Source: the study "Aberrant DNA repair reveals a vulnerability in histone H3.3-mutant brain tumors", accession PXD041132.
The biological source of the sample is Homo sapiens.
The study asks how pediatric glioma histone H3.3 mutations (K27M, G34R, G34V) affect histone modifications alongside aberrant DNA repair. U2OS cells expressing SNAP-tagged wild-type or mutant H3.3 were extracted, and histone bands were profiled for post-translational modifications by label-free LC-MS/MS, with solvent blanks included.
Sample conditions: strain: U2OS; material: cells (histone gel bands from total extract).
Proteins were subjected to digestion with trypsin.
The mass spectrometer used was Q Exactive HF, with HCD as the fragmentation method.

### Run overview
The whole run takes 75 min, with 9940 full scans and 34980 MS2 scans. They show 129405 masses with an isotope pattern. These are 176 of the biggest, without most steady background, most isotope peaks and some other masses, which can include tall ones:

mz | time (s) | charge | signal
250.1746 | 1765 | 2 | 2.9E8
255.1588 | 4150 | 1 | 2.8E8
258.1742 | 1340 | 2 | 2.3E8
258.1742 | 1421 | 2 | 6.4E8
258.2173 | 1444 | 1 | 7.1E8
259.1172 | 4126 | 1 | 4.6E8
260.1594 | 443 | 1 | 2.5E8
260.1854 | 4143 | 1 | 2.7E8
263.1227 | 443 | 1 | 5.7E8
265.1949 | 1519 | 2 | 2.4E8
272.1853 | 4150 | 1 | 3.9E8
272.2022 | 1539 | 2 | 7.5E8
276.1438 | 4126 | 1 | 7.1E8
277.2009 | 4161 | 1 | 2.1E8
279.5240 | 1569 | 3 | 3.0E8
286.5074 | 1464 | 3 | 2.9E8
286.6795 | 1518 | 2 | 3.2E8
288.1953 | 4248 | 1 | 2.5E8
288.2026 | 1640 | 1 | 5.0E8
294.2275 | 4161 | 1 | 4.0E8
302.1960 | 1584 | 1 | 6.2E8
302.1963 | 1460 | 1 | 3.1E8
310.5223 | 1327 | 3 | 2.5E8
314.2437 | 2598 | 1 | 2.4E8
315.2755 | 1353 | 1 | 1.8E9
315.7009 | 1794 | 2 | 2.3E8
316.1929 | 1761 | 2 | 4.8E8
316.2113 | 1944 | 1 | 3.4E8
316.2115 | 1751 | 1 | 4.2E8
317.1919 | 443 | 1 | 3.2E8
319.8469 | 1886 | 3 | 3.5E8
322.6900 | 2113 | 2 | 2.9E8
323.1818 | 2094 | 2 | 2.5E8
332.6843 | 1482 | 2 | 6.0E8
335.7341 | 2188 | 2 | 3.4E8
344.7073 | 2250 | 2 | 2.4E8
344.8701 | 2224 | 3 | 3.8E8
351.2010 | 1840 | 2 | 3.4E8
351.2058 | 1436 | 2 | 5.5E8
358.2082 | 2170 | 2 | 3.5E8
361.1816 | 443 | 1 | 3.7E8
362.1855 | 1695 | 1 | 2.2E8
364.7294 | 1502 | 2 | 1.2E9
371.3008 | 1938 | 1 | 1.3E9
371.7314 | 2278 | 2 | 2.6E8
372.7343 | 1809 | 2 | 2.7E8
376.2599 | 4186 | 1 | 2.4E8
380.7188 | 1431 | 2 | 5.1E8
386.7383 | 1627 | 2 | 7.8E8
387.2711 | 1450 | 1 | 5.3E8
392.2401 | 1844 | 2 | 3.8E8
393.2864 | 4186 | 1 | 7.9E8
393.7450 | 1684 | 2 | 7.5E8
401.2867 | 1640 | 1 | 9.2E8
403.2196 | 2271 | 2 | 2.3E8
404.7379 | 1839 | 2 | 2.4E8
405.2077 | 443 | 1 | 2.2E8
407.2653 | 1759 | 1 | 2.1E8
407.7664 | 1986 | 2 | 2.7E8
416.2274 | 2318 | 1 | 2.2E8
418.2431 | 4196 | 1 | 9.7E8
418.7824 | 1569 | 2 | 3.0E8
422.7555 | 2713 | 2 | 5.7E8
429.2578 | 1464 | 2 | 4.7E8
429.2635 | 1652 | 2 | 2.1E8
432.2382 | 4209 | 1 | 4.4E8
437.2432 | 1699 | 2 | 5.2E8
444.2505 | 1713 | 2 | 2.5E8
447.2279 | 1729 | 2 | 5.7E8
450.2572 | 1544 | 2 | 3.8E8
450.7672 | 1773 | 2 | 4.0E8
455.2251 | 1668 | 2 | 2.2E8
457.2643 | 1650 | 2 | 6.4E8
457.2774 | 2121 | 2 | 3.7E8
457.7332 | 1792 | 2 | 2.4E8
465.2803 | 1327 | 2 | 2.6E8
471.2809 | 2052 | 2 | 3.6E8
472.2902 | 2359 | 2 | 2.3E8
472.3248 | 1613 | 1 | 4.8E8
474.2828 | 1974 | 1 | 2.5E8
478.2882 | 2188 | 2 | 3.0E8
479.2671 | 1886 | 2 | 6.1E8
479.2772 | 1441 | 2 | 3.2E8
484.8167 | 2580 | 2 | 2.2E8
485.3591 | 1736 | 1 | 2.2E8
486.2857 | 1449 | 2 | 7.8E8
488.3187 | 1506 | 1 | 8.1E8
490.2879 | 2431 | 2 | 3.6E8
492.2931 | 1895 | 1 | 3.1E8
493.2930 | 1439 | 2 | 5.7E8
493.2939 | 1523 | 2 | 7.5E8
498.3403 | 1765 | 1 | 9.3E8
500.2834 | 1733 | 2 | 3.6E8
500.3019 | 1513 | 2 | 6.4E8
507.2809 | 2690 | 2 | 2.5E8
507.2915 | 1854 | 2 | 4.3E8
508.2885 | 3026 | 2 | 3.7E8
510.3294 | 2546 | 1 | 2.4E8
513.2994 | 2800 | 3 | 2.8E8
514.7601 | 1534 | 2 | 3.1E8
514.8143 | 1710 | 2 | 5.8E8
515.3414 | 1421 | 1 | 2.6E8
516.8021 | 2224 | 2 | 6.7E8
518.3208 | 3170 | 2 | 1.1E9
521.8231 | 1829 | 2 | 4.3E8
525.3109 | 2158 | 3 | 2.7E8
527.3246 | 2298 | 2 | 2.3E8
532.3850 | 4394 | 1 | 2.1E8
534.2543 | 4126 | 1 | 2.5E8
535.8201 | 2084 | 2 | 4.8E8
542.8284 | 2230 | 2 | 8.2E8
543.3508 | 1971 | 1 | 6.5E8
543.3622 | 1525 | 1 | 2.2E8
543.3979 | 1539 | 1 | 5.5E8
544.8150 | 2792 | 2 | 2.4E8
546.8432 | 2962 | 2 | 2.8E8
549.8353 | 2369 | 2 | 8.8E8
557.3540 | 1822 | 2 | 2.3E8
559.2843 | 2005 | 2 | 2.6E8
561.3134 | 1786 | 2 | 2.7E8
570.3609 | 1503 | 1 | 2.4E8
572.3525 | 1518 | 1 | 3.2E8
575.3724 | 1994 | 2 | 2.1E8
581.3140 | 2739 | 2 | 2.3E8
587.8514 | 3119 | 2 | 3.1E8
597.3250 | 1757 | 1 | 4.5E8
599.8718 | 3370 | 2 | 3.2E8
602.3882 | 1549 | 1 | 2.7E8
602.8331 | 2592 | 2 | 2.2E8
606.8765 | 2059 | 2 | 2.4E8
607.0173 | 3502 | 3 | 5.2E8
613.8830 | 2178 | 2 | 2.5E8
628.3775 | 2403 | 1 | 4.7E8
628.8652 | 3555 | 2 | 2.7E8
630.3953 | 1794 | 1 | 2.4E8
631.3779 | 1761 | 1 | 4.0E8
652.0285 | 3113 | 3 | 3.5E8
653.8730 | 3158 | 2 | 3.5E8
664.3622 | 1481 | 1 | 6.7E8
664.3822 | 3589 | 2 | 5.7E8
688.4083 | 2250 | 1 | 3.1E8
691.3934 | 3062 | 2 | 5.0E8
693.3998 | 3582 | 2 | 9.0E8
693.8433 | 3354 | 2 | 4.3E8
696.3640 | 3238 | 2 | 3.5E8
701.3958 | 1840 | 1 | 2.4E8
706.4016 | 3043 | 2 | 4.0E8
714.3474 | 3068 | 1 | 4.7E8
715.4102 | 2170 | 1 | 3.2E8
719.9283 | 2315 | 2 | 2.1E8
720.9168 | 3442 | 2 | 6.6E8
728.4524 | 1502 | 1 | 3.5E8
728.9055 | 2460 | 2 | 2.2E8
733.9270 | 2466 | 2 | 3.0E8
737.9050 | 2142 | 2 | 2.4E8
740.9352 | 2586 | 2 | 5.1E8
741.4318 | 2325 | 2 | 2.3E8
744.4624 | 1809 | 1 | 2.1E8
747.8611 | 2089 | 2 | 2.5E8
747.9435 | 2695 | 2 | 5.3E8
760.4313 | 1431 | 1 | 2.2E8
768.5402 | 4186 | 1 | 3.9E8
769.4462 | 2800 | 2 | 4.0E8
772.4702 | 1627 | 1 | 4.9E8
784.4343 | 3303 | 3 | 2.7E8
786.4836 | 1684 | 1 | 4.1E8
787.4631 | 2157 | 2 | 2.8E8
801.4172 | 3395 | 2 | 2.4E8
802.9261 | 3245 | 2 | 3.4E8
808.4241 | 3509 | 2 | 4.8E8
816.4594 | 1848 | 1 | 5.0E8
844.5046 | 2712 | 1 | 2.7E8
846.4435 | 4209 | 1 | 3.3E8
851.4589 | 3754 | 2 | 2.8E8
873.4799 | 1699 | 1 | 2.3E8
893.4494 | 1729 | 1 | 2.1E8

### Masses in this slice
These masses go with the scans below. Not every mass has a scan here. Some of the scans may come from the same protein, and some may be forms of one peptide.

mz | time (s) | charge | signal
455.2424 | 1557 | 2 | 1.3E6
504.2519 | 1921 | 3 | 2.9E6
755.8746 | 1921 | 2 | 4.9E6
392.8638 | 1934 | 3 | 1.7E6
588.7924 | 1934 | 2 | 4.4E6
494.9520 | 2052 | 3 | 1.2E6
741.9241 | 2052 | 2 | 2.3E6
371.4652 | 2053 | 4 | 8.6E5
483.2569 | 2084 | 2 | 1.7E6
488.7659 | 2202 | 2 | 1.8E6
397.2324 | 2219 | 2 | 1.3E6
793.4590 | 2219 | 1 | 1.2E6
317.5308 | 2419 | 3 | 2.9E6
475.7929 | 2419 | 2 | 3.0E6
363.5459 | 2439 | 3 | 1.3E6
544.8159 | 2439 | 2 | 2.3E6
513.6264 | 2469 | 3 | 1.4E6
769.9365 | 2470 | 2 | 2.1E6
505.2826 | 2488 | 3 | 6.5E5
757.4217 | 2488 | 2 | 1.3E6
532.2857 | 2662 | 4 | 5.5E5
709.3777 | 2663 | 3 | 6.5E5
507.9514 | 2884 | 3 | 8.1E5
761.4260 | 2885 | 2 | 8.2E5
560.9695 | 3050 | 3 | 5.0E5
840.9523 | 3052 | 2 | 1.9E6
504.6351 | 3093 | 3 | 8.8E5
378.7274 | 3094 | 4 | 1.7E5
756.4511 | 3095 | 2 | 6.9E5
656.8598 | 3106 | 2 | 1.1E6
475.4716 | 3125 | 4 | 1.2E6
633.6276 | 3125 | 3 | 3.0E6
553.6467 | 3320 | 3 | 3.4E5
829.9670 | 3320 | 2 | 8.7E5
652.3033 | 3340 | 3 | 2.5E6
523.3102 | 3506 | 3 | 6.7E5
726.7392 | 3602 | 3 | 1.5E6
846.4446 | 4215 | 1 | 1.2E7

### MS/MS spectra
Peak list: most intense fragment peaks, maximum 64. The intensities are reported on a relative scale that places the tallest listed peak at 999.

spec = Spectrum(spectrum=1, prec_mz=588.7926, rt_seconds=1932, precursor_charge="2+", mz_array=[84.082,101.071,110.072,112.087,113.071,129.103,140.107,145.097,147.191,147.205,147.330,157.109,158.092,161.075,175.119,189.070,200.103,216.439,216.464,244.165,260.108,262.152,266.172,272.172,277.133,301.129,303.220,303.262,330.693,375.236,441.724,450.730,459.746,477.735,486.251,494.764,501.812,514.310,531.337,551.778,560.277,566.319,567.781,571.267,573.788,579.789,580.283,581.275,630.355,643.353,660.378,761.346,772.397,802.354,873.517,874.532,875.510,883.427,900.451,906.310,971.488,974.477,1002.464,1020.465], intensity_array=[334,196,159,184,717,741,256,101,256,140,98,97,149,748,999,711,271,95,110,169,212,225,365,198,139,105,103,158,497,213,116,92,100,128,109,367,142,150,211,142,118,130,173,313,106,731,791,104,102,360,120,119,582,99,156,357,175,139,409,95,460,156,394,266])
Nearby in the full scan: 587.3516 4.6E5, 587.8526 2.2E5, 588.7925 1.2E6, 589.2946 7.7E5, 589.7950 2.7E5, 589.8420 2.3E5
Hits:
  GMAQEERLSR, probability 99%
Explained peaks:
101.07	imm. Q
112.09	imm. R-NH3
157.11	y1-H2O
158.09	y1-NH3
161.08	a2
175.12	y1
189.07	b2
200.10	int(AQ)
260.11	b3
262.15	y2
330.69	y5++
375.24	y3
450.73	y7-NH3++
486.25	y8-NH3++
494.76	y8++
514.31	y4-NH3
531.34	y4
560.28	y9++
579.79	precursor-H2O++
580.28	precursor-NH3++
643.35	y5-NH3
660.38	y5
772.40	y6-NH3
802.35	b7
900.45	y7-NH3
971.49	y8-NH3
974.48	a9
1002.46	b9

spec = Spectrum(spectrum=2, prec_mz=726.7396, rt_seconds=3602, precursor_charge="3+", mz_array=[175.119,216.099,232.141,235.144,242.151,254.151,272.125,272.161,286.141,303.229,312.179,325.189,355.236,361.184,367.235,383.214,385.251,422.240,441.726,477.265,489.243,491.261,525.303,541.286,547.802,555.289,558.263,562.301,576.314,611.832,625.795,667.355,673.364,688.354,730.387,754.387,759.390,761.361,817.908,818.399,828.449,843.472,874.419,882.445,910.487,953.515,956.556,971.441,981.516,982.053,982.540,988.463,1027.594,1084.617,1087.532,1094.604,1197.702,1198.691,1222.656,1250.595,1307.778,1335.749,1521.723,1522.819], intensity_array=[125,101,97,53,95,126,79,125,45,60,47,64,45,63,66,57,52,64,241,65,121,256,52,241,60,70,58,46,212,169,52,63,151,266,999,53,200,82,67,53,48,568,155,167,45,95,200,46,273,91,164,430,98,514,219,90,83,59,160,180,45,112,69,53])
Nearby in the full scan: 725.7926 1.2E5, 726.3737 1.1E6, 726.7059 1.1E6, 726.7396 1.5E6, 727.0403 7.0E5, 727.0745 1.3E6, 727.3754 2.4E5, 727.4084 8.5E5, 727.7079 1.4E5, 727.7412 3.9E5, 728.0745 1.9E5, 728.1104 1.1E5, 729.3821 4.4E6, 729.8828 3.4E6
Hits:
  SQEGRPVQVIGALIGK[Propionyl]QEGR, probability 90%
Explained peaks:
175.12	y1
216.10	b2
232.14	y2
242.15	int(GK[Propionyl])
325.19	int(PVQ)
355.24	int(IGK[Propionyl])
361.18	y3
422.24	y7++
441.73	b8++
489.24	y4
491.26	b9++
547.80	b10++
558.26	b5
576.31	b11++
611.83	b12++
673.36	y5
730.39	y6
754.39	b7
843.47	y7
882.45	b8
953.52	a9
956.56	y8
981.52	b9
982.05	y18++
1027.59	y9
1084.62	y10
1094.60	b10
1197.70	y11
1222.66	b12
1335.75	b13

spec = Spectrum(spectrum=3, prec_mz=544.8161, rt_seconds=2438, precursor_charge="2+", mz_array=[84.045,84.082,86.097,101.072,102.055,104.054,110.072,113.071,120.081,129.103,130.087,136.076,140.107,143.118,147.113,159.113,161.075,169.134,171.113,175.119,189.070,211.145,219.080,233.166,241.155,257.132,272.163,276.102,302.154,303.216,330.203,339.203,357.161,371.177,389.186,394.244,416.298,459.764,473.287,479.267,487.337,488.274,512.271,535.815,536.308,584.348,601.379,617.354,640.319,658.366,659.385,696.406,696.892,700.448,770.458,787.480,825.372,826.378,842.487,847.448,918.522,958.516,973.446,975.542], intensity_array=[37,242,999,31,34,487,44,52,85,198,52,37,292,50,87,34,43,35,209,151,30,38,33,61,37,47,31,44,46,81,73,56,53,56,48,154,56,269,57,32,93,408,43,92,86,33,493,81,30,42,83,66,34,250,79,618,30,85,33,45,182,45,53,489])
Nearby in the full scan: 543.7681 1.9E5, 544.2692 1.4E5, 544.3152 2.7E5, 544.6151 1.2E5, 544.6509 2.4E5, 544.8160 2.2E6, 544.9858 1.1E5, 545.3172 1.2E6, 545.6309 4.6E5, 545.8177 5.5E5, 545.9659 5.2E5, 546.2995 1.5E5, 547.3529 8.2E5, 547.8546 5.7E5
Hits:
  IGMSVNAIRK, probability 99%
Explained peaks:
84.08	imm. K-NH3
86.10	imm. L/I
104.05	imm. M
129.10	y1-H2O
130.09	y1-NH3
143.12	a2
147.11	y1
161.08	int(GM-CO)
171.11	b2
189.07	int(GM)
219.08	int(MS)
276.10	int(GMS)
302.15	b3
303.22	y2
371.18	b4-H2O
389.19	b4
394.24	y7++
416.30	y3
459.76	y8++
479.27	y9-H2O++
487.34	y4
488.27	y9++
535.82	precursor-H2O++
536.31	precursor-NH3++
584.35	y5-NH3
601.38	y5
700.45	y6
770.46	y7-NH3
787.48	y7
918.52	y8
958.52	y9-NH3
975.54	y9

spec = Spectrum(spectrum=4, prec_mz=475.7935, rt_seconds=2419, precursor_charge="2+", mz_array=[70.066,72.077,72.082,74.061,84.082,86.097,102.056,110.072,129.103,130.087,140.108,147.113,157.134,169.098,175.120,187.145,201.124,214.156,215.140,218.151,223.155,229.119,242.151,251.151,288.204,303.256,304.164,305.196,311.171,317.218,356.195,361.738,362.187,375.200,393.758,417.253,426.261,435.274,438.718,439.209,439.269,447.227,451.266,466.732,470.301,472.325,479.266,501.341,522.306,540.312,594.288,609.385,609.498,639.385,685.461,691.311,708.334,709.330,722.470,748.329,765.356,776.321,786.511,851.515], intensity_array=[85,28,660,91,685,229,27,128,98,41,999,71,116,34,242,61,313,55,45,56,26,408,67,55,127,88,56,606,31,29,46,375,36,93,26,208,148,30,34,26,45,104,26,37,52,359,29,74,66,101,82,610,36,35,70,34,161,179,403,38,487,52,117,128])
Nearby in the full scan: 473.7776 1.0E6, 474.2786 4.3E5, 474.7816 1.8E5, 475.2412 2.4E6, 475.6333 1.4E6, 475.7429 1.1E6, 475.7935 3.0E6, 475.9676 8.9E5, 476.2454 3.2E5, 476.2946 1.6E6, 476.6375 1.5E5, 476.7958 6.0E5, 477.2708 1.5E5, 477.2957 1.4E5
Hits:
  VEIHK[Propionyl]LR, probability 90%
Explained peaks:
72.08	imm. V
86.10	imm. L/I
102.06	imm. E
110.07	imm. H
175.12	y1
201.12	a2
223.16	int(IH-CO)
229.12	b2
251.15	int(IH)
288.20	y2
305.20	y4++
361.74	y5++
417.25	y6-H2O++
426.26	y6++
435.27	int(IHK[Propionyl])
451.27	a4
472.33	y3
479.27	b4
609.39	y4
722.47	y5
851.52	y6

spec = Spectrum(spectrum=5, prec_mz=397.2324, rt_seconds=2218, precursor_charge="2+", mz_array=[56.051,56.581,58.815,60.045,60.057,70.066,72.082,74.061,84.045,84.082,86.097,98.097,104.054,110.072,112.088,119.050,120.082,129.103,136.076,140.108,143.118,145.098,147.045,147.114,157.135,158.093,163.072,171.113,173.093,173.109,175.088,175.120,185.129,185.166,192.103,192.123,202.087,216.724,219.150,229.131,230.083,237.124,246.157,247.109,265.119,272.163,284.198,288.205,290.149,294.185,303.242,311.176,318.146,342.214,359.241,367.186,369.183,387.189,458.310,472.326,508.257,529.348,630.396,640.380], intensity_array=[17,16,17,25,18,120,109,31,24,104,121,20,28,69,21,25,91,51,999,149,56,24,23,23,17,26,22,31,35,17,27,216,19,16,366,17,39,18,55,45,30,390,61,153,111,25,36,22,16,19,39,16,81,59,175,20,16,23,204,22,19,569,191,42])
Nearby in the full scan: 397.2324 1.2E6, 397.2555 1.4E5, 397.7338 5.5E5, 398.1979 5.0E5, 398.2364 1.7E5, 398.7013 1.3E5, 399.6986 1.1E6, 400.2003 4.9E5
Hits:
  YTAVLAR, probability 99%
Explained peaks:
72.08	imm. V
74.06	imm. T
86.10	imm. L/I
112.09	imm. R-NH3
136.08	imm. Y
143.12	int(AV-CO)
145.10	int(TA-CO)
157.14	int(LA-CO)
158.09	y1-NH3
171.11	int(AV)
173.09	int(TA)
175.12	y1
185.13	int(LA)
229.13	y2-NH3
237.12	a2
246.16	y2
247.11	b2-H2O
265.12	b2
272.16	int(TAV)
284.20	int(AVL)
318.15	b3-H2O
342.21	y3-NH3
359.24	y3
458.31	y4
529.35	y5
630.40	y6

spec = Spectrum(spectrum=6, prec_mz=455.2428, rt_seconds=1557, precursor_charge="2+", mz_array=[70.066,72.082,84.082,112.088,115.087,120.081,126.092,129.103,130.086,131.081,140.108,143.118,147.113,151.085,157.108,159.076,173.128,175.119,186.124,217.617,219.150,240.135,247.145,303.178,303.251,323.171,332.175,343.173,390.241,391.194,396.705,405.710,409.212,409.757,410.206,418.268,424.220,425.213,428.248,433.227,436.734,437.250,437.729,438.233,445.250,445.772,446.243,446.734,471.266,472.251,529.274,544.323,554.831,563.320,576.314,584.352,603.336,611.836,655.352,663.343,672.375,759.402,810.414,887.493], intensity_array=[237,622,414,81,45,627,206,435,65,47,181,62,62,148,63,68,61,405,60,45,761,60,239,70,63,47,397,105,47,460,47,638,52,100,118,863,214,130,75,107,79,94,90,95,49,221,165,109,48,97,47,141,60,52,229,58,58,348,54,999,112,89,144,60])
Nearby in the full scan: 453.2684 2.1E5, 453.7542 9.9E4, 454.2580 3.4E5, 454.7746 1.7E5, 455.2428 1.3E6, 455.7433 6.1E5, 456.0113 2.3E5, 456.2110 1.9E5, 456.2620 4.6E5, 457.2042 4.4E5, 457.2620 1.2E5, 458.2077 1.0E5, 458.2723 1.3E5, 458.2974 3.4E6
Hits:
  VFSGKSER, probability 99%
Explained peaks:
72.08	imm. V
84.08	imm. K-NH3
112.09	imm. R-NH3
120.08	imm. F
157.11	y1-H2O
175.12	y1
186.12	int(GK)
219.15	a2
247.15	b2
323.17	y6-H2O++
332.18	y6++
391.19	b4
396.71	y7-H2O++
405.71	y7++
446.24	precursor-H2O++
446.73	precursor-NH3++
576.31	y5
663.34	y6
810.41	y7

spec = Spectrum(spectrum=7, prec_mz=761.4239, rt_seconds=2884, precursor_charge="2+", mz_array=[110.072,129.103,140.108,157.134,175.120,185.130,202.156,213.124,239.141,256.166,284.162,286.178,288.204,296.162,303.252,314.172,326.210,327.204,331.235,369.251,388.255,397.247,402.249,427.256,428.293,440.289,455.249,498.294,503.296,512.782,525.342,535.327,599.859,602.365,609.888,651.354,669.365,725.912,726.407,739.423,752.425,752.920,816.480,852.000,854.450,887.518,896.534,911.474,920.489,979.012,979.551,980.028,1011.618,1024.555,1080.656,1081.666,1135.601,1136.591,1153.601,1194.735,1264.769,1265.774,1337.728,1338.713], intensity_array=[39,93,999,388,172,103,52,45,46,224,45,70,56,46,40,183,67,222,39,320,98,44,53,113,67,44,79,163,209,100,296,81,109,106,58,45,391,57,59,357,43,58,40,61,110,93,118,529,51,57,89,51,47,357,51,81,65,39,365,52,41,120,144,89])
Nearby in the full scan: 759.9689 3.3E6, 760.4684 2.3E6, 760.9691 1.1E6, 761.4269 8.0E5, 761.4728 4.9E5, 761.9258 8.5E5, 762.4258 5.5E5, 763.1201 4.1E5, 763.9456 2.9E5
Hits:
  AIK[Propionyl]ELGDHVTNLR, probability 90%
Explained peaks:
110.07	imm. H
157.13	a2
175.12	y1
185.13	b2
286.18	int(K[Propionyl]E-CO)
288.20	y2
296.16	int(K[Propionyl]E-H2O)
314.17	int(K[Propionyl]E)
369.25	b3
402.25	y3
427.26	int(IK[Propionyl]E)
498.29	b4
503.30	y4
512.78	y9++
602.37	y5
669.37	y11++
725.91	y12++
726.41	y12++ iso1
739.42	y6
752.43	precursor-H2O++
752.92	precursor-H2O++ iso1
854.45	y7
911.47	y8
920.49	b8
1024.56	y9
1153.60	y10
1337.73	y11

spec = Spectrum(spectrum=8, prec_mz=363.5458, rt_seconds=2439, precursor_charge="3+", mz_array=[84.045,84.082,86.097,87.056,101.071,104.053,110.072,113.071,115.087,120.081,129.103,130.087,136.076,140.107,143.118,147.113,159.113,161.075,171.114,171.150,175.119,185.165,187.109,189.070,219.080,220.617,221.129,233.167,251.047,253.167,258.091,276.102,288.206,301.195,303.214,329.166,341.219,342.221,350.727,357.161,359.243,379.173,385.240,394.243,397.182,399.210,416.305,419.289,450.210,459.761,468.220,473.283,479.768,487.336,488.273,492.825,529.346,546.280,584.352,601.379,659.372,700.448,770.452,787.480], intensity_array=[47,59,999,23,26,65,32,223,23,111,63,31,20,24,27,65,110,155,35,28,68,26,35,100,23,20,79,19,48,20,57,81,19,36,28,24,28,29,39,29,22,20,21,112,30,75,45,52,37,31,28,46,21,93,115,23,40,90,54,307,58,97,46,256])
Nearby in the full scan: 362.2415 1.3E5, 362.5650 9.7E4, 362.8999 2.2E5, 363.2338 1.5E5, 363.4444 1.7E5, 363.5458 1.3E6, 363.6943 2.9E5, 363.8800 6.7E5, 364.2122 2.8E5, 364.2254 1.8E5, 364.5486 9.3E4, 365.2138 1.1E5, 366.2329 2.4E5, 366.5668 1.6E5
Same neutral mass as scan 3, at another charge and at about the same time. The peaks in common include that scan's y2, y4, y5, y6, y7, y7++, y8++ and y9++.
Hits:
  IGMSVNAIRK, probability 99%
Explained peaks:
84.08	imm. K-NH3
86.10	imm. L/I
87.06	imm. N
104.05	imm. M
129.10	y1-H2O
130.09	y1-NH3
143.12	a2
147.11	y1
159.11	int(SV-CO)
161.08	int(GM-CO)
171.11	b2
187.11	int(SV)
189.07	int(GM)
219.08	int(MS)
258.09	int(GMS-H2O)
276.10	int(GMS)
301.20	y5++
303.21	y2
350.73	y6++
385.24	y7-H2O++
394.24	y7++
459.76	y8++
487.34	y4
488.27	y9++
584.35	y5-NH3
601.38	y5
700.45	y6
770.45	y7-NH3
787.48	y7

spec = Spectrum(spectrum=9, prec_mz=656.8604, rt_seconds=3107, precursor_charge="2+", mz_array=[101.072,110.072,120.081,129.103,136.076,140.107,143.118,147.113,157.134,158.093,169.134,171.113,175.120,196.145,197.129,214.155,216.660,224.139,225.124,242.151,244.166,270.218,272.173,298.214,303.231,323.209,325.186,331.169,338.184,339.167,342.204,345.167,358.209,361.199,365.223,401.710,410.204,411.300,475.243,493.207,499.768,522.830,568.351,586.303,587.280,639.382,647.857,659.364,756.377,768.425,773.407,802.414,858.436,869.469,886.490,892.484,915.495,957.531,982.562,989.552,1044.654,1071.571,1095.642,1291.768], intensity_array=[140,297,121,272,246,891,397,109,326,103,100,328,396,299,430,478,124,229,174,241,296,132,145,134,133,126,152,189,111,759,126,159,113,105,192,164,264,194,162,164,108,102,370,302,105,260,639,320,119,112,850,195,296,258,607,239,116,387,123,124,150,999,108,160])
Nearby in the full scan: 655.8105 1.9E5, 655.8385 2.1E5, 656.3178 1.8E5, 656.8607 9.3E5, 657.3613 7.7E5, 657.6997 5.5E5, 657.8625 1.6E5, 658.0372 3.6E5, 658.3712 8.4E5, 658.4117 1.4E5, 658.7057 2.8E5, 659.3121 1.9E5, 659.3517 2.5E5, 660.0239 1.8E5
Hits:
  QLNALNK[Propionyl]NWR, probability 90%
Explained peaks:
101.07	a1
158.09	y1-NH3
175.12	y1
214.16	a2
224.14	b2-H2O
225.12	b2-NH3
242.15	b2
338.18	b3-H2O
339.17	b3-NH3
361.20	y2
410.20	b4-NH3
475.24	y3
647.86	precursor-H2O++
659.36	y4
756.38	y5-NH3
773.41	y5
869.47	y6-NH3
886.49	y6
957.53	y7
1071.57	y8

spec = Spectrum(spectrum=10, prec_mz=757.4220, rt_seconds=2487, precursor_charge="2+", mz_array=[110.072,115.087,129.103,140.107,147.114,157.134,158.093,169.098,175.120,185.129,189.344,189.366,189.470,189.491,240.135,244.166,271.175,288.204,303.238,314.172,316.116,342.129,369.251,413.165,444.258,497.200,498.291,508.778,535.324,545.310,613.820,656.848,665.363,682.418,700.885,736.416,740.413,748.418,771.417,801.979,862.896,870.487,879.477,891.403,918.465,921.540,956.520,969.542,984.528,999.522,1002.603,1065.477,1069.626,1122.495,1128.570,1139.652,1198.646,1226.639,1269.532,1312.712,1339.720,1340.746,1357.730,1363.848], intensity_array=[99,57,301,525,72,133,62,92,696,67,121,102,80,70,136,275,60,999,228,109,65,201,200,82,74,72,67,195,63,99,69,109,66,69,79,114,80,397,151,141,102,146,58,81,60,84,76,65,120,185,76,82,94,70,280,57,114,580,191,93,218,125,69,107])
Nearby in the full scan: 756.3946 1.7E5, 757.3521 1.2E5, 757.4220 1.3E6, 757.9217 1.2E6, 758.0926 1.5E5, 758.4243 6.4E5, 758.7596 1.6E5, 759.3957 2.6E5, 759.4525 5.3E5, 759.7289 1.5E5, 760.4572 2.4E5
Hits:
  LAK[Propionyl]EEVSRQELR, probability 90%
Explained peaks:
157.13	a2
158.09	y1-NH3
175.12	y1
185.13	b2
271.18	y2-NH3
288.20	y2
314.17	int(K[Propionyl]E)
369.25	b3
444.26	y7++
498.29	b4
508.78	y8++
545.31	y4
613.82	b10++
656.85	y10-NH3++
665.36	y10++
700.89	y11++
748.42	precursor-H2O++
771.42	y6-NH3
870.49	y7-NH3
969.54	b8
999.52	y8-NH3
1128.57	y9-NH3
1198.65	a10
1226.64	b10
1339.72	b11

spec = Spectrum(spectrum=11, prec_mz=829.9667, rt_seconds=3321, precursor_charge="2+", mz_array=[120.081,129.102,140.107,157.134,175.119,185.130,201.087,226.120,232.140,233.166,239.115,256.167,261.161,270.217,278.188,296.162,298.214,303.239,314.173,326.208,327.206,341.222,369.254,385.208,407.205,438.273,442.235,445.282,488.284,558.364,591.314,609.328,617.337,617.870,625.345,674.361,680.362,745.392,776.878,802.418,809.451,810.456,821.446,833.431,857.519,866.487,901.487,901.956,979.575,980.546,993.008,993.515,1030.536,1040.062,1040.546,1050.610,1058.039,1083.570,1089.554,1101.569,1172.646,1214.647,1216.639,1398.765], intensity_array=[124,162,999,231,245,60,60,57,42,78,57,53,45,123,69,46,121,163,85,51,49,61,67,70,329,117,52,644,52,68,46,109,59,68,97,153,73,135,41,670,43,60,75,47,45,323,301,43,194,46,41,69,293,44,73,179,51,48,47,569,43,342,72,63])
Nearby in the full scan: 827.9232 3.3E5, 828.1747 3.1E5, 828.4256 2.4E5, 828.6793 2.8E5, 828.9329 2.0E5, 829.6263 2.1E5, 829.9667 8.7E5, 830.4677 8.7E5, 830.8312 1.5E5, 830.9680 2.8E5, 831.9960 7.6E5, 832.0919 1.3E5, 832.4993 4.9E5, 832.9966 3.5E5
Hits:
  FLK[Propionyl]IAEVGAGGNK[Propionyl]SR, probability 90%
Explained peaks:
120.08	imm. F
157.13	int(IA-CO)
175.12	y1
185.13	int(IA)
201.09	int(AE)
233.17	a2
261.16	b2
270.22	int(LK[Propionyl]-CO)
296.16	int(IAE-H2O)
298.21	int(LK[Propionyl])
314.17	int(IAE)
369.25	int(K[Propionyl]IA)
442.24	y9-H2O++
445.28	b3
558.36	b4
617.34	y5
674.36	y6
745.39	y7
802.42	y8
821.45	precursor-NH3++
857.52	b7
901.49	y9
1030.54	y10
1083.57	y11-H2O
1101.57	y11
1214.65	y12
1398.77	y13

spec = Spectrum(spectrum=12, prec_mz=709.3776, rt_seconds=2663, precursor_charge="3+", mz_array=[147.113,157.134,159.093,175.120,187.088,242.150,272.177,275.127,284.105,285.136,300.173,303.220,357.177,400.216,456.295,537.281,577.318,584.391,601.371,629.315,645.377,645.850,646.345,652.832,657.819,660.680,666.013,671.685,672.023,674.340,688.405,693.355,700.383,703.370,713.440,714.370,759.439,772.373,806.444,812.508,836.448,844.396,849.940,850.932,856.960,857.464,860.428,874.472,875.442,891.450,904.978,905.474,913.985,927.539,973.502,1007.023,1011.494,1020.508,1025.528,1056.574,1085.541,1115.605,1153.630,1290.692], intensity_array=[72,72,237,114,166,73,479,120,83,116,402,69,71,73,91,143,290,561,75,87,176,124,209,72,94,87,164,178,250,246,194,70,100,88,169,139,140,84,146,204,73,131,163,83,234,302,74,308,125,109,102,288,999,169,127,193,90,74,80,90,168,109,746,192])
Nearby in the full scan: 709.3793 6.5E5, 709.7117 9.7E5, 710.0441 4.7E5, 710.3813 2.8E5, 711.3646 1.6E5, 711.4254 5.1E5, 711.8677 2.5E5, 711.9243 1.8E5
Hits:
  LWNTK[Propionyl]HHPEDVEPALRK, probability 90%
Explained peaks:
147.11	y1
159.09	imm. W
272.18	a2
275.13	int(HH)
300.17	b2
303.22	y2
537.28	int(NTK[Propionyl]H)
577.32	y10++
584.39	y5
645.85	y11++
657.82	b10++
671.69	y16+++
672.02	y16+++ iso1
703.37	precursor-H2O+++
713.44	y6
714.37	y12++
806.44	y13++
812.51	y7
836.45	b6
856.96	y14++
857.46	y14++ iso1
904.98	y15-H2O++
905.47	y15-NH3++
913.99	y15++
927.54	y8
973.50	b7
1007.02	y16++
1056.57	y9
1153.63	y10
1290.69	y11

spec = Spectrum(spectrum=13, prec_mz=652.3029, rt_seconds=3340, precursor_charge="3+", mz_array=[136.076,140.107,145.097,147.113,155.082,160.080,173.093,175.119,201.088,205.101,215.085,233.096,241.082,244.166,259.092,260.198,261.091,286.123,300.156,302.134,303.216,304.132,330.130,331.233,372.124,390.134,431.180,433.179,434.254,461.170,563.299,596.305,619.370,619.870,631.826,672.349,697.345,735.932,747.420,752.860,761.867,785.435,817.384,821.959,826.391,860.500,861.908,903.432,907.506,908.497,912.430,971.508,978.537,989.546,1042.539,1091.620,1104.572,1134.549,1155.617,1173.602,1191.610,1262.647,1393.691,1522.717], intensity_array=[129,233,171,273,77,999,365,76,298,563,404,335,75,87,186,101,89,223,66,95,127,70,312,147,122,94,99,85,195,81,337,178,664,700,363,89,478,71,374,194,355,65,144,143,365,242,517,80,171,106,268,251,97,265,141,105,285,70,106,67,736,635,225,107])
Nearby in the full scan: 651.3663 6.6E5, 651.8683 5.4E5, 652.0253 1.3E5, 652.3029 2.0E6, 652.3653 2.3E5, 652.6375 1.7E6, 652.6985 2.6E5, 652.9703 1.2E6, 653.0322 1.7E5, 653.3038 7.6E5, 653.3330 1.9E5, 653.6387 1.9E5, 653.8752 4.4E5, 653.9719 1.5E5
Hits:
  MTAEEMASDELK[Propionyl]EMRK, probability 90%
Explained peaks:
145.10	int(TA-CO)
147.11	y1
155.08	int(TA-H2O)
173.09	int(TA)
201.09	int(AE)
205.10	a2
215.09	b2-H2O
233.10	b2
241.08	int(EE-H2O)
259.09	int(EE)
261.09	int(EM)
286.12	b3-H2O
302.13	int(TAE)
303.22	y2
304.13	b3
330.13	int(AEE)
372.12	int(EEM-H2O)
390.13	int(EEM)
431.18	int(TAEE)
433.18	b4
434.25	y3
461.17	int(AEEM)
563.30	y4
596.31	y9++
631.83	y10++
697.35	y11++
747.42	y5
752.86	y12-H2O++
761.87	y12++
817.38	y13-H2O++
826.39	y13++
860.50	y6
861.91	y14++
903.43	y15-H2O++
912.43	y15++
989.55	y7
1104.57	y8
1173.60	y9-H2O
1191.61	y9
1262.65	y10
1393.69	y11
1522.72	y12

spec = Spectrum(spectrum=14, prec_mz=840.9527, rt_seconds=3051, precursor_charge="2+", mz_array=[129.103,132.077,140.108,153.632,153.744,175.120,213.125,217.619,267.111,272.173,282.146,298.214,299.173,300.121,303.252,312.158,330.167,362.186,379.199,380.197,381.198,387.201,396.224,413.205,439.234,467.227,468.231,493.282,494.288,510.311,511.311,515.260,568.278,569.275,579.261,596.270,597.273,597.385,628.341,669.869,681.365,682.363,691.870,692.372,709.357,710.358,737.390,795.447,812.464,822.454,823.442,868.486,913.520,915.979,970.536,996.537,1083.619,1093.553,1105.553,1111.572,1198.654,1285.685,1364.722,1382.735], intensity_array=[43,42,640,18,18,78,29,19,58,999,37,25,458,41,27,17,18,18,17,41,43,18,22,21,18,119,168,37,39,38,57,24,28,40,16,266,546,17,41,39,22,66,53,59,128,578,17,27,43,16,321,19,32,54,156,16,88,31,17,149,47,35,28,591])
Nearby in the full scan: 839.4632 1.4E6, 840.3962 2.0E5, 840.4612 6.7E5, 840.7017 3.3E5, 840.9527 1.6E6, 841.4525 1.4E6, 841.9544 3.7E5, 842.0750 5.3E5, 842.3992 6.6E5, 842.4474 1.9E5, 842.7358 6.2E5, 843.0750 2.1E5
Hits:
  NK[Propionyl]PSDLGTK[Propionyl]LQDPR, probability 90%
Explained peaks:
175.12	y1
272.17	y2
282.15	b2-NH3
298.21	int(K[Propionyl]L)
299.17	b2
300.12	int(PSD)
379.20	b3-NH3
387.20	y3
396.22	b3
413.21	int(PSDL)
515.26	y4
628.34	y5
691.87	y12++
692.37	y12++ iso1
795.45	y6-NH3
812.46	y6
913.52	y7
970.54	y8
1083.62	y9
1198.65	y10
1285.69	y11
1364.72	y12-H2O
1382.74	y12

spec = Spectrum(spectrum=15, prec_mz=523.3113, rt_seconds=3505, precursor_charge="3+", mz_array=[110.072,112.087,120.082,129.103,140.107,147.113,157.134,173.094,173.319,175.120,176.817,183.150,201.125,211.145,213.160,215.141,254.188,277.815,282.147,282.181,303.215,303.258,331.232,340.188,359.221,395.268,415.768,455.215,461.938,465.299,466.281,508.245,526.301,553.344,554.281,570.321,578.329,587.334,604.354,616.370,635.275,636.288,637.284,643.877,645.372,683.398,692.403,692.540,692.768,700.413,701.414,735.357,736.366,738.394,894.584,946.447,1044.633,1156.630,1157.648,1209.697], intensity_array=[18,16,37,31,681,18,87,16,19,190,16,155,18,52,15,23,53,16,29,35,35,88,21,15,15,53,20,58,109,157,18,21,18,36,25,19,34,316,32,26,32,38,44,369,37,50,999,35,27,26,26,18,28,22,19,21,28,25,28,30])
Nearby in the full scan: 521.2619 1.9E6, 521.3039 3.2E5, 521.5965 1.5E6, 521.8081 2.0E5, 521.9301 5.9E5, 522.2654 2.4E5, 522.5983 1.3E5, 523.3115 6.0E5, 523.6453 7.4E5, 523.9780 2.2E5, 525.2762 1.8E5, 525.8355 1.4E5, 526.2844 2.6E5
Hits:
  K[Propionyl]PIEDVLLSSVRR, probability 90%
Explained peaks:
112.09	imm. R-NH3
157.13	a1
175.12	y1
183.15	int(PI-CO)
201.13	int(LS)
211.15	int(PI)
213.16	int(VL)
254.19	a2
282.18	b2
340.19	int(PIE)
359.22	y6++
395.27	b3
415.77	y7++
455.22	int(PIED)
461.94	y12+++
465.30	y8++
526.30	b9++
554.28	int(PIEDV)
578.33	y10-H2O++
587.33	y10++
604.35	y5
643.88	y11++
683.40	y12-H2O++
692.40	y12++
700.41	y6-NH3
738.39	b6
1044.63	y9
1156.63	y10-NH3

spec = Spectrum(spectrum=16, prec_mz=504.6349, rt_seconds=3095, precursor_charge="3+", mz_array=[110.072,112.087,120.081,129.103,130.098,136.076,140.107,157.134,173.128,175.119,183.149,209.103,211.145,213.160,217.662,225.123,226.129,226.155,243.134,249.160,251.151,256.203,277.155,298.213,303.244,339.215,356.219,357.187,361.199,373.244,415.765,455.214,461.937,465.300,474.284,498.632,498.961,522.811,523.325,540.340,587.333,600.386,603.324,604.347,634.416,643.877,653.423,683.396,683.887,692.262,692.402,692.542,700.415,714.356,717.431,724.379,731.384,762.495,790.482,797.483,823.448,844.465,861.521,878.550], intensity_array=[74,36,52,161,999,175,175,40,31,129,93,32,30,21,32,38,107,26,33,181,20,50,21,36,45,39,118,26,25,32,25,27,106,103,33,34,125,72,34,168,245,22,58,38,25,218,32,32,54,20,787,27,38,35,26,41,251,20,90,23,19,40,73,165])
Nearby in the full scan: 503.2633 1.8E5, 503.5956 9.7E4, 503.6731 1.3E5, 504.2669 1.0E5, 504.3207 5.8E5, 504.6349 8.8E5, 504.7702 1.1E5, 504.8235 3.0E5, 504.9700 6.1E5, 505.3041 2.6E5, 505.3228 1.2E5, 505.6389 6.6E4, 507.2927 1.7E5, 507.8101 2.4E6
Relative to scan 15, this peptide measures about 56.03 Da lighter. Shared peaks include that scan's y1, y5, y7++, y8++, y10++, y11++, y12++ and y12+++. Shifted by that mass: scan 15's b2 to 226.16.
Hits:
  KPIEDVLLSSVRR, probability 99%
Explained peaks:
112.09	imm. R-NH3
175.12	y1
226.13	b4-NH3++
226.16	b2
415.77	y7++
455.21	int(PIED)
461.94	y12+++
465.30	y8++
498.63	precursor-H2O+++
498.96	precursor-NH3+++
522.81	y9++
587.33	y10++
604.35	y5
643.88	y11++
683.40	y12-H2O++
683.89	y12-NH3++
692.40	y12++
700.42	y6-NH3
717.43	y6

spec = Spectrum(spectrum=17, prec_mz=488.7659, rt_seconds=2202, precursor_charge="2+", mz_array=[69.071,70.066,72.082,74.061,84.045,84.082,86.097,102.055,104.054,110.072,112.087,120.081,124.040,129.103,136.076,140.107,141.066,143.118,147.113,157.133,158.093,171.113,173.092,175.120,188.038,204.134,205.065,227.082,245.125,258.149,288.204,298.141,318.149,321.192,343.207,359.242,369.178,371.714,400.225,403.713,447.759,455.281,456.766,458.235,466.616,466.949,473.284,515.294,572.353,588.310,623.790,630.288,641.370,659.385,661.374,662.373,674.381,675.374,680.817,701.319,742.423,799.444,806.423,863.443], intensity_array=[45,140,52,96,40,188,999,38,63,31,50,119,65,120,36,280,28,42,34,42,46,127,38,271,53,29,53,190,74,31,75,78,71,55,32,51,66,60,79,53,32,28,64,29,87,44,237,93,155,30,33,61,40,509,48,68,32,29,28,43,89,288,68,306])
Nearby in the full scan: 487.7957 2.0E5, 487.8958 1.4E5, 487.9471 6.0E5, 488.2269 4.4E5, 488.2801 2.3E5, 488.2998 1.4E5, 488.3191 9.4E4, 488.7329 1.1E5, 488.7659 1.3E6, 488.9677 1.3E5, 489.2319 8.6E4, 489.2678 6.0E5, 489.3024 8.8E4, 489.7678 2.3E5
Relative to scan 3, the neutral mass is about 112.10 Da lighter. The peaks in common include that scan's b2. Shifted by that mass, divided by the ion's charge: that scan's y8 to 806.42 (y7 here), y8++ to 403.71 (y7++ here), y9 to 863.44 (y8 here).
Hits:
  IGM[Oxidation]SVNAIR, probability 99%
Explained peaks:
72.08	imm. V
86.10	imm. L/I
104.05	imm. M
112.09	imm. R-NH3
143.12	a2
158.09	y1-NH3
171.11	b2
175.12	y1
205.07	int(GM[Oxidation])
288.20	y2
318.15	b3
321.19	y6-H2O++
359.24	y3
371.71	y7-CH4SO++
403.71	y7++
456.77	precursor-CH4SO++
473.28	y4
572.35	y5
641.37	y6-H2O
659.39	y6
742.42	y7-CH4SO
799.44	y8-CH4SO
806.42	y7
863.44	y8

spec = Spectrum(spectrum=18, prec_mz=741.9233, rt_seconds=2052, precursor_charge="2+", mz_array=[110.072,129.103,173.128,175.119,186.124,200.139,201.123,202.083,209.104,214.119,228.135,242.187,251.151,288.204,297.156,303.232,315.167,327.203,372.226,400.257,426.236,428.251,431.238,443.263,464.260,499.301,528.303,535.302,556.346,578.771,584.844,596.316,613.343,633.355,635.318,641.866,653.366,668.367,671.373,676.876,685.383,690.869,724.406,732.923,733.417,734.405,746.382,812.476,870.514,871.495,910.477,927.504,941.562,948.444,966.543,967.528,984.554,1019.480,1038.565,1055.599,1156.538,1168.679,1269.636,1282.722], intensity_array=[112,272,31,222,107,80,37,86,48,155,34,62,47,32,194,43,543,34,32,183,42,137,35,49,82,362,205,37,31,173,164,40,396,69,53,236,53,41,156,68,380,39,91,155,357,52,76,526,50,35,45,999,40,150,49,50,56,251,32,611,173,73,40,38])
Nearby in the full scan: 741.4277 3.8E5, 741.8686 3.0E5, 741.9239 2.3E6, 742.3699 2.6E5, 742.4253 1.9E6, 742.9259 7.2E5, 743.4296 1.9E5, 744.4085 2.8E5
Hits:
  ISNLKDAKNPNLR, probability 99%
Explained peaks:
173.13	a2
175.12	y1
200.14	int(AK)
201.12	b2
202.08	int(SN)
228.14	int(NL)
242.19	int(LK)
288.20	y2
297.16	b3-H2O
315.17	b3
400.26	a4
428.25	b4
443.26	int(SNLK)
464.26	y8++
499.30	y4
528.30	y9++
556.35	b5
584.84	y10++
596.32	y5-NH3
613.34	y5
633.36	y11-NH3++
641.87	y11++
653.37	b6-H2O
671.37	b6
676.88	y12-NH3++
685.38	y12++
724.41	b7-H2O
732.92	precursor-H2O++
733.42	precursor-NH3++
812.48	y7
870.51	b8
910.48	y8-NH3
927.50	y8
966.54	b9-H2O
967.53	b9-NH3
984.55	b9
1038.57	y9-NH3
1055.60	y9
1168.68	y10
1282.72	y11

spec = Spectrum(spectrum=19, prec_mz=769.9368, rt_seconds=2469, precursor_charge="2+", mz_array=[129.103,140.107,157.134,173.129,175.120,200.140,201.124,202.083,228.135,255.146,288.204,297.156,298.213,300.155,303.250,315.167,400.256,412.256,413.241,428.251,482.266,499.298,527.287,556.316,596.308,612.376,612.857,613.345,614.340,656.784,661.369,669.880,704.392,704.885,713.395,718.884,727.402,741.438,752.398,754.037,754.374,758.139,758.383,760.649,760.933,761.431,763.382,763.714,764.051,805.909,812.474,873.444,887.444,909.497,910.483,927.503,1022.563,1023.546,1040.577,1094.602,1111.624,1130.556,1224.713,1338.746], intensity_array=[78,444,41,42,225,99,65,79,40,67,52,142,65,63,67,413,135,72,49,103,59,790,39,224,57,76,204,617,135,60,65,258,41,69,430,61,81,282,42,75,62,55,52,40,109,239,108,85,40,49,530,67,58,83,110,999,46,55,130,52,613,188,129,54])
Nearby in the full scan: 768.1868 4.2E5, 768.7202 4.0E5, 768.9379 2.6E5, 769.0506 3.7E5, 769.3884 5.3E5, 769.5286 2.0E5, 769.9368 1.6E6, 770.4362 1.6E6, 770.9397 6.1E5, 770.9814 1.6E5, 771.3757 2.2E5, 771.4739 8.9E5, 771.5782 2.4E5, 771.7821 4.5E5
Against scan 18, the neutral mass is about 56.03 Da heavier. Recurring here: that scan's b3, b4, y1, y2, y4, y5, y7 and y8. Moved by the same mass, divided by the ion's charge: that scan's b5 to 612.38, b6 to 727.40, b9 to 1040.58, y9 to 1111.62, y9++ to 556.32.
Hits:
  ISNLK[Propionyl]DAKNPNLR, probability 90%
Explained peaks:
173.13	a2
175.12	y1
200.14	int(AK)
201.12	b2
202.08	int(SN)
228.14	int(NL)
288.20	y2
297.16	b3-H2O
298.21	int(LK[Propionyl])
300.16	int(K[Propionyl]D)
315.17	b3
400.26	a4
412.26	int(NLK[Propionyl])
413.24	int(LK[Propionyl]D)
428.25	b4
499.30	y4
527.29	int(NLK[Propionyl]D)
556.32	y9++
612.38	b5
612.86	y10++
613.35	y5
661.37	y11-NH3++
669.88	y11++
704.39	y12-H2O++
704.89	y12-NH3++
713.40	y12++
727.40	b6
741.44	y6
760.93	precursor-H2O++
761.43	precursor-NH3++
812.47	y7
910.48	y8-NH3
927.50	y8
1022.56	b9-H2O
1023.55	b9-NH3
1040.58	b9
1094.60	y9-NH3
1111.62	y9
1224.71	y10
1338.75	y11

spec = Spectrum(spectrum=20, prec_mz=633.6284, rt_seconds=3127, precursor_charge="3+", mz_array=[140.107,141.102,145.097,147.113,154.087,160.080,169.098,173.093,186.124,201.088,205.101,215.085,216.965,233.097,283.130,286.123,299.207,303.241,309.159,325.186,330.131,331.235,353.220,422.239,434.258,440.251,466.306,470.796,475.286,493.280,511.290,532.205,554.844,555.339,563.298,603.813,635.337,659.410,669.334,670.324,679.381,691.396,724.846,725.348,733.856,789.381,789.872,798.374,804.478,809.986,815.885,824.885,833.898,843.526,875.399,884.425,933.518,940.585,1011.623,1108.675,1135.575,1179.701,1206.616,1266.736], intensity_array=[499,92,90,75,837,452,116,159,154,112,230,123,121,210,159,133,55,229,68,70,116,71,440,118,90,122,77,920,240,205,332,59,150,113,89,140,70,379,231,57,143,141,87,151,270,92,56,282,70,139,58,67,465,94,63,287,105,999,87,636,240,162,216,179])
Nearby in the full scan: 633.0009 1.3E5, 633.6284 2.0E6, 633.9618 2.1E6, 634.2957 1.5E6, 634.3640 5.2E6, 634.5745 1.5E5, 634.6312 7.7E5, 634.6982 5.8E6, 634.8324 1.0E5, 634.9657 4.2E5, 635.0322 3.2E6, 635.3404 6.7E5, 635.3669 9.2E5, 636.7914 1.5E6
Against scan 13, the neutral mass is about 56.02 Da lighter. The peaks in common include that scan's b2, y1, y3 and y4. Moved by the same mass: that scan's y5 to 691.40, y6 to 804.48, y7 to 933.52, y9 to 1135.58, y10 to 1206.62.
Hits:
  MTAEEMASDELKEMRK, probability 99%
Explained peaks:
147.11	y1
205.10	a2
215.09	b2-H2O
233.10	b2
286.12	b3-H2O
330.13	int(AEE)
434.26	y3
563.30	y4
603.81	y10++
669.33	y11++
691.40	y5
724.85	y12-H2O++
725.35	y12-NH3++
733.86	y12++
789.38	y13-H2O++
789.87	y13-NH3++
798.37	y13++
804.48	y6
824.89	y14-H2O++
833.90	y14++
884.43	y15++
933.52	y7
1135.58	y9
1206.62	y10

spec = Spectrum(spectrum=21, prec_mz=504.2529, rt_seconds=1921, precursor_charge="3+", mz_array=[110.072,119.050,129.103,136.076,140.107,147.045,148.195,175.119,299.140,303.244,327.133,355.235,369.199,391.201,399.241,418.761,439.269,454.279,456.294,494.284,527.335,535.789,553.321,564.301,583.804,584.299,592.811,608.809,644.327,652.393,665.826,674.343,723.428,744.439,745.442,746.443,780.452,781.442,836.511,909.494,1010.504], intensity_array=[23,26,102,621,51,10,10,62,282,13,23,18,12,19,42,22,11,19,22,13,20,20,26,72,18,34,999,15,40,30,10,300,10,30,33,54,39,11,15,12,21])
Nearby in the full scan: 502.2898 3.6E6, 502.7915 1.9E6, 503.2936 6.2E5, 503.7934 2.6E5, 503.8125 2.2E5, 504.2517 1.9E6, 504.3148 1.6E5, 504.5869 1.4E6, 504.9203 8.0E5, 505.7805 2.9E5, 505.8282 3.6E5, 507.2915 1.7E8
Hits:
  YYGGGSEGGRAPK[Propionyl]R, probability 90%
Explained peaks:
136.08	imm. Y
175.12	y1
299.14	a2
327.13	b2
399.24	y7++
439.27	y3-NH3
456.29	y3
527.34	y4
535.79	y10++
564.30	y11++
583.80	y12-H2O++
584.30	y12-NH3++
592.81	y12++
665.83	y13-NH3++
674.34	y13++
723.43	y6-NH3
780.45	y7-NH3
909.49	y8-NH3

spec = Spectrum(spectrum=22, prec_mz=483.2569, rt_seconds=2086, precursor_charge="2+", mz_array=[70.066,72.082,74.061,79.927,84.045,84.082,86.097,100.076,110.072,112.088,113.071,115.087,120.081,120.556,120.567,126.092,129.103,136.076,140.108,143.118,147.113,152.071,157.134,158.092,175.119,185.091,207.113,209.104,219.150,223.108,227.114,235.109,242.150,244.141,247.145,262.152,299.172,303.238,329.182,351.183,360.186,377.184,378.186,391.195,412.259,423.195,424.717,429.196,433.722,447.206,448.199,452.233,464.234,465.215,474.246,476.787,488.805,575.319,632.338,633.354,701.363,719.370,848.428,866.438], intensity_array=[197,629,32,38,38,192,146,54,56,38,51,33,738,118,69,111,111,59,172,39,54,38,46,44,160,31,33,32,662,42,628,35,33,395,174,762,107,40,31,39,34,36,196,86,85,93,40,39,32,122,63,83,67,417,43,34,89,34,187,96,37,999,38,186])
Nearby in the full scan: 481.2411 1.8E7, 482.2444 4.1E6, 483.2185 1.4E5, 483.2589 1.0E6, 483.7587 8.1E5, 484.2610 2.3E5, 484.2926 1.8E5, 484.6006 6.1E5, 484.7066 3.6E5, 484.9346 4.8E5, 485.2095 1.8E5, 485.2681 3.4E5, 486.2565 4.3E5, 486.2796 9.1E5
Compared with scan 6, the neutral mass is about 56.03 Da heavier. Shared peaks include that scan's b2, b4 and y1. Shifted by that mass, divided by the ion's charge: that scan's y5 to 632.34, y6 to 719.37, y6++ to 360.19, y7 to 866.44, y7++ to 433.72.
Hits:
  VFSGK[Propionyl]SER, probability 85%
  none of these, probability 15%
Explained peaks:
72.08	imm. V
84.05	imm. E-H2O
112.09	imm. R-NH3
120.08	imm. F
158.09	y1-NH3
175.12	y1
207.11	int(FS-CO)
219.15	a2
235.11	int(FS)
242.15	int(GK[Propionyl])
247.15	b2
329.18	int(SGK[Propionyl])
351.18	y6-H2O++
360.19	y6++
391.20	b4
424.72	y7-H2O++
433.72	y7++
474.25	precursor-H2O++
575.32	b5
632.34	y5
701.36	y6-H2O
719.37	y6
848.43	y7-H2O
866.44	y7

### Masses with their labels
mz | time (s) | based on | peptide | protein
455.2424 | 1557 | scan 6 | VFSGKSER | HNRNPL
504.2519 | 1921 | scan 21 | YYGGGSEGGRAPK[Propionyl]R | HNRNPL
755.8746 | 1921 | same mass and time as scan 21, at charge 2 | YYGGGSEGGRAPK[Propionyl]R | HNRNPL
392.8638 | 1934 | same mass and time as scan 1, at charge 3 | GMAQEERLSR | DDX39A
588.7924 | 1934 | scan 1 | GMAQEERLSR | DDX39A
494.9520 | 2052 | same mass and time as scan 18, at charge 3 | ISNLKDAKNPNLR | TCEA1
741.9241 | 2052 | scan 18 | ISNLKDAKNPNLR | TCEA1
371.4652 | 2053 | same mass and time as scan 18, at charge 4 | ISNLKDAKNPNLR | TCEA1
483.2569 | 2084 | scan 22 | VFSGK[Propionyl]SER | HNRNPL
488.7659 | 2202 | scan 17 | IGM[Oxidation]SVNAIR | TCEA1
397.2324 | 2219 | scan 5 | YTAVLAR | TADA3
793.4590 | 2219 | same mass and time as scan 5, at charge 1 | YTAVLAR | TADA3
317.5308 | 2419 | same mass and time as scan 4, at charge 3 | VEIHK[Propionyl]LR | TAX1BP3
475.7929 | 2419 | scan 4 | VEIHK[Propionyl]LR | TAX1BP3
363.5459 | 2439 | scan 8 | IGMSVNAIRK | TCEA1
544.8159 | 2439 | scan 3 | IGMSVNAIRK | TCEA1
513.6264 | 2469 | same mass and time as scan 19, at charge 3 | ISNLK[Propionyl]DAKNPNLR | TCEA1
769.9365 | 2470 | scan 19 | ISNLK[Propionyl]DAKNPNLR | TCEA1
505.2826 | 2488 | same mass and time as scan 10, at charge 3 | LAK[Propionyl]EEVSRQELR | TADA3
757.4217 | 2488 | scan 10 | LAK[Propionyl]EEVSRQELR | TADA3
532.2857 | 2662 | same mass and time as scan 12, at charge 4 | LWNTK[Propionyl]HHPEDVEPALRK | AKR1A1
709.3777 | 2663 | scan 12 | LWNTK[Propionyl]HHPEDVEPALRK | AKR1A1
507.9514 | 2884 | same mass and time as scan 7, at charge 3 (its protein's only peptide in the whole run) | AIK[Propionyl]ELGDHVTNLR | FTH1 (rests on one peptide)
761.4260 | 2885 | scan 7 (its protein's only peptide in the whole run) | AIK[Propionyl]ELGDHVTNLR | FTH1 (rests on one peptide)
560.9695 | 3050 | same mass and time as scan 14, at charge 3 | NK[Propionyl]PSDLGTK[Propionyl]LQDPR | STIP1
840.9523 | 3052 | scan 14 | NK[Propionyl]PSDLGTK[Propionyl]LQDPR | STIP1
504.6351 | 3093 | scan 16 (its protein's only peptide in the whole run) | KPIEDVLLSSVRR | PDCL3 (rests on one peptide)
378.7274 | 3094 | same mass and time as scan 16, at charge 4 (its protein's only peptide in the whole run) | KPIEDVLLSSVRR | PDCL3 (rests on one peptide)
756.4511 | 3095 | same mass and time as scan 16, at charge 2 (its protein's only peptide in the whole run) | KPIEDVLLSSVRR | PDCL3 (rests on one peptide)
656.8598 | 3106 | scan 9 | QLNALNK[Propionyl]NWR | AKR1A1
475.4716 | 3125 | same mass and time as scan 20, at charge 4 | MTAEEMASDELKEMRK | TCEA1
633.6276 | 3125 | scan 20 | MTAEEMASDELKEMRK | TCEA1
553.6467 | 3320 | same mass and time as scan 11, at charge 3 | FLK[Propionyl]IAEVGAGGNK[Propionyl]SR | PURA
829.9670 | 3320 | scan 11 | FLK[Propionyl]IAEVGAGGNK[Propionyl]SR | PURA
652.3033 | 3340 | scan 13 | MTAEEMASDELK[Propionyl]EMRK | TCEA1
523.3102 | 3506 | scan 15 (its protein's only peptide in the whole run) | K[Propionyl]PIEDVLLSSVRR | PDCL3 (rests on one peptide)
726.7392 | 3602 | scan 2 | SQEGRPVQVIGALIGK[Propionyl]QEGR | COPS6
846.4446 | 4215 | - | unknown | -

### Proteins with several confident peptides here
- Scans 3, 8, 13, 17, 18, 19 and 20: 4 peptides of Transcription elongation factor A protein 1 (TCEA1, P23193). These scans cover residues 46-55, 195-207 and 223-238 of its 301 residues.
- Scans 5 and 10: 2 peptides of Transcriptional adapter 3 (TADA3, O75528). These scans cover residues 26-32 and 370-381 of its 432 residues.
- Scans 6, 21 and 22: 2 peptides of Heterogeneous nuclear ribonucleoprotein L (HNRNPL, P14866). These scans cover residues 47-60 and 534-541 of its 589 residues.
- Scans 9 and 12: 2 peptides of Aldo-keto reductase family 1 member A1 (AKR1A1, P14550). These scans cover residues 81-97 and 288-297 of its 325 residues.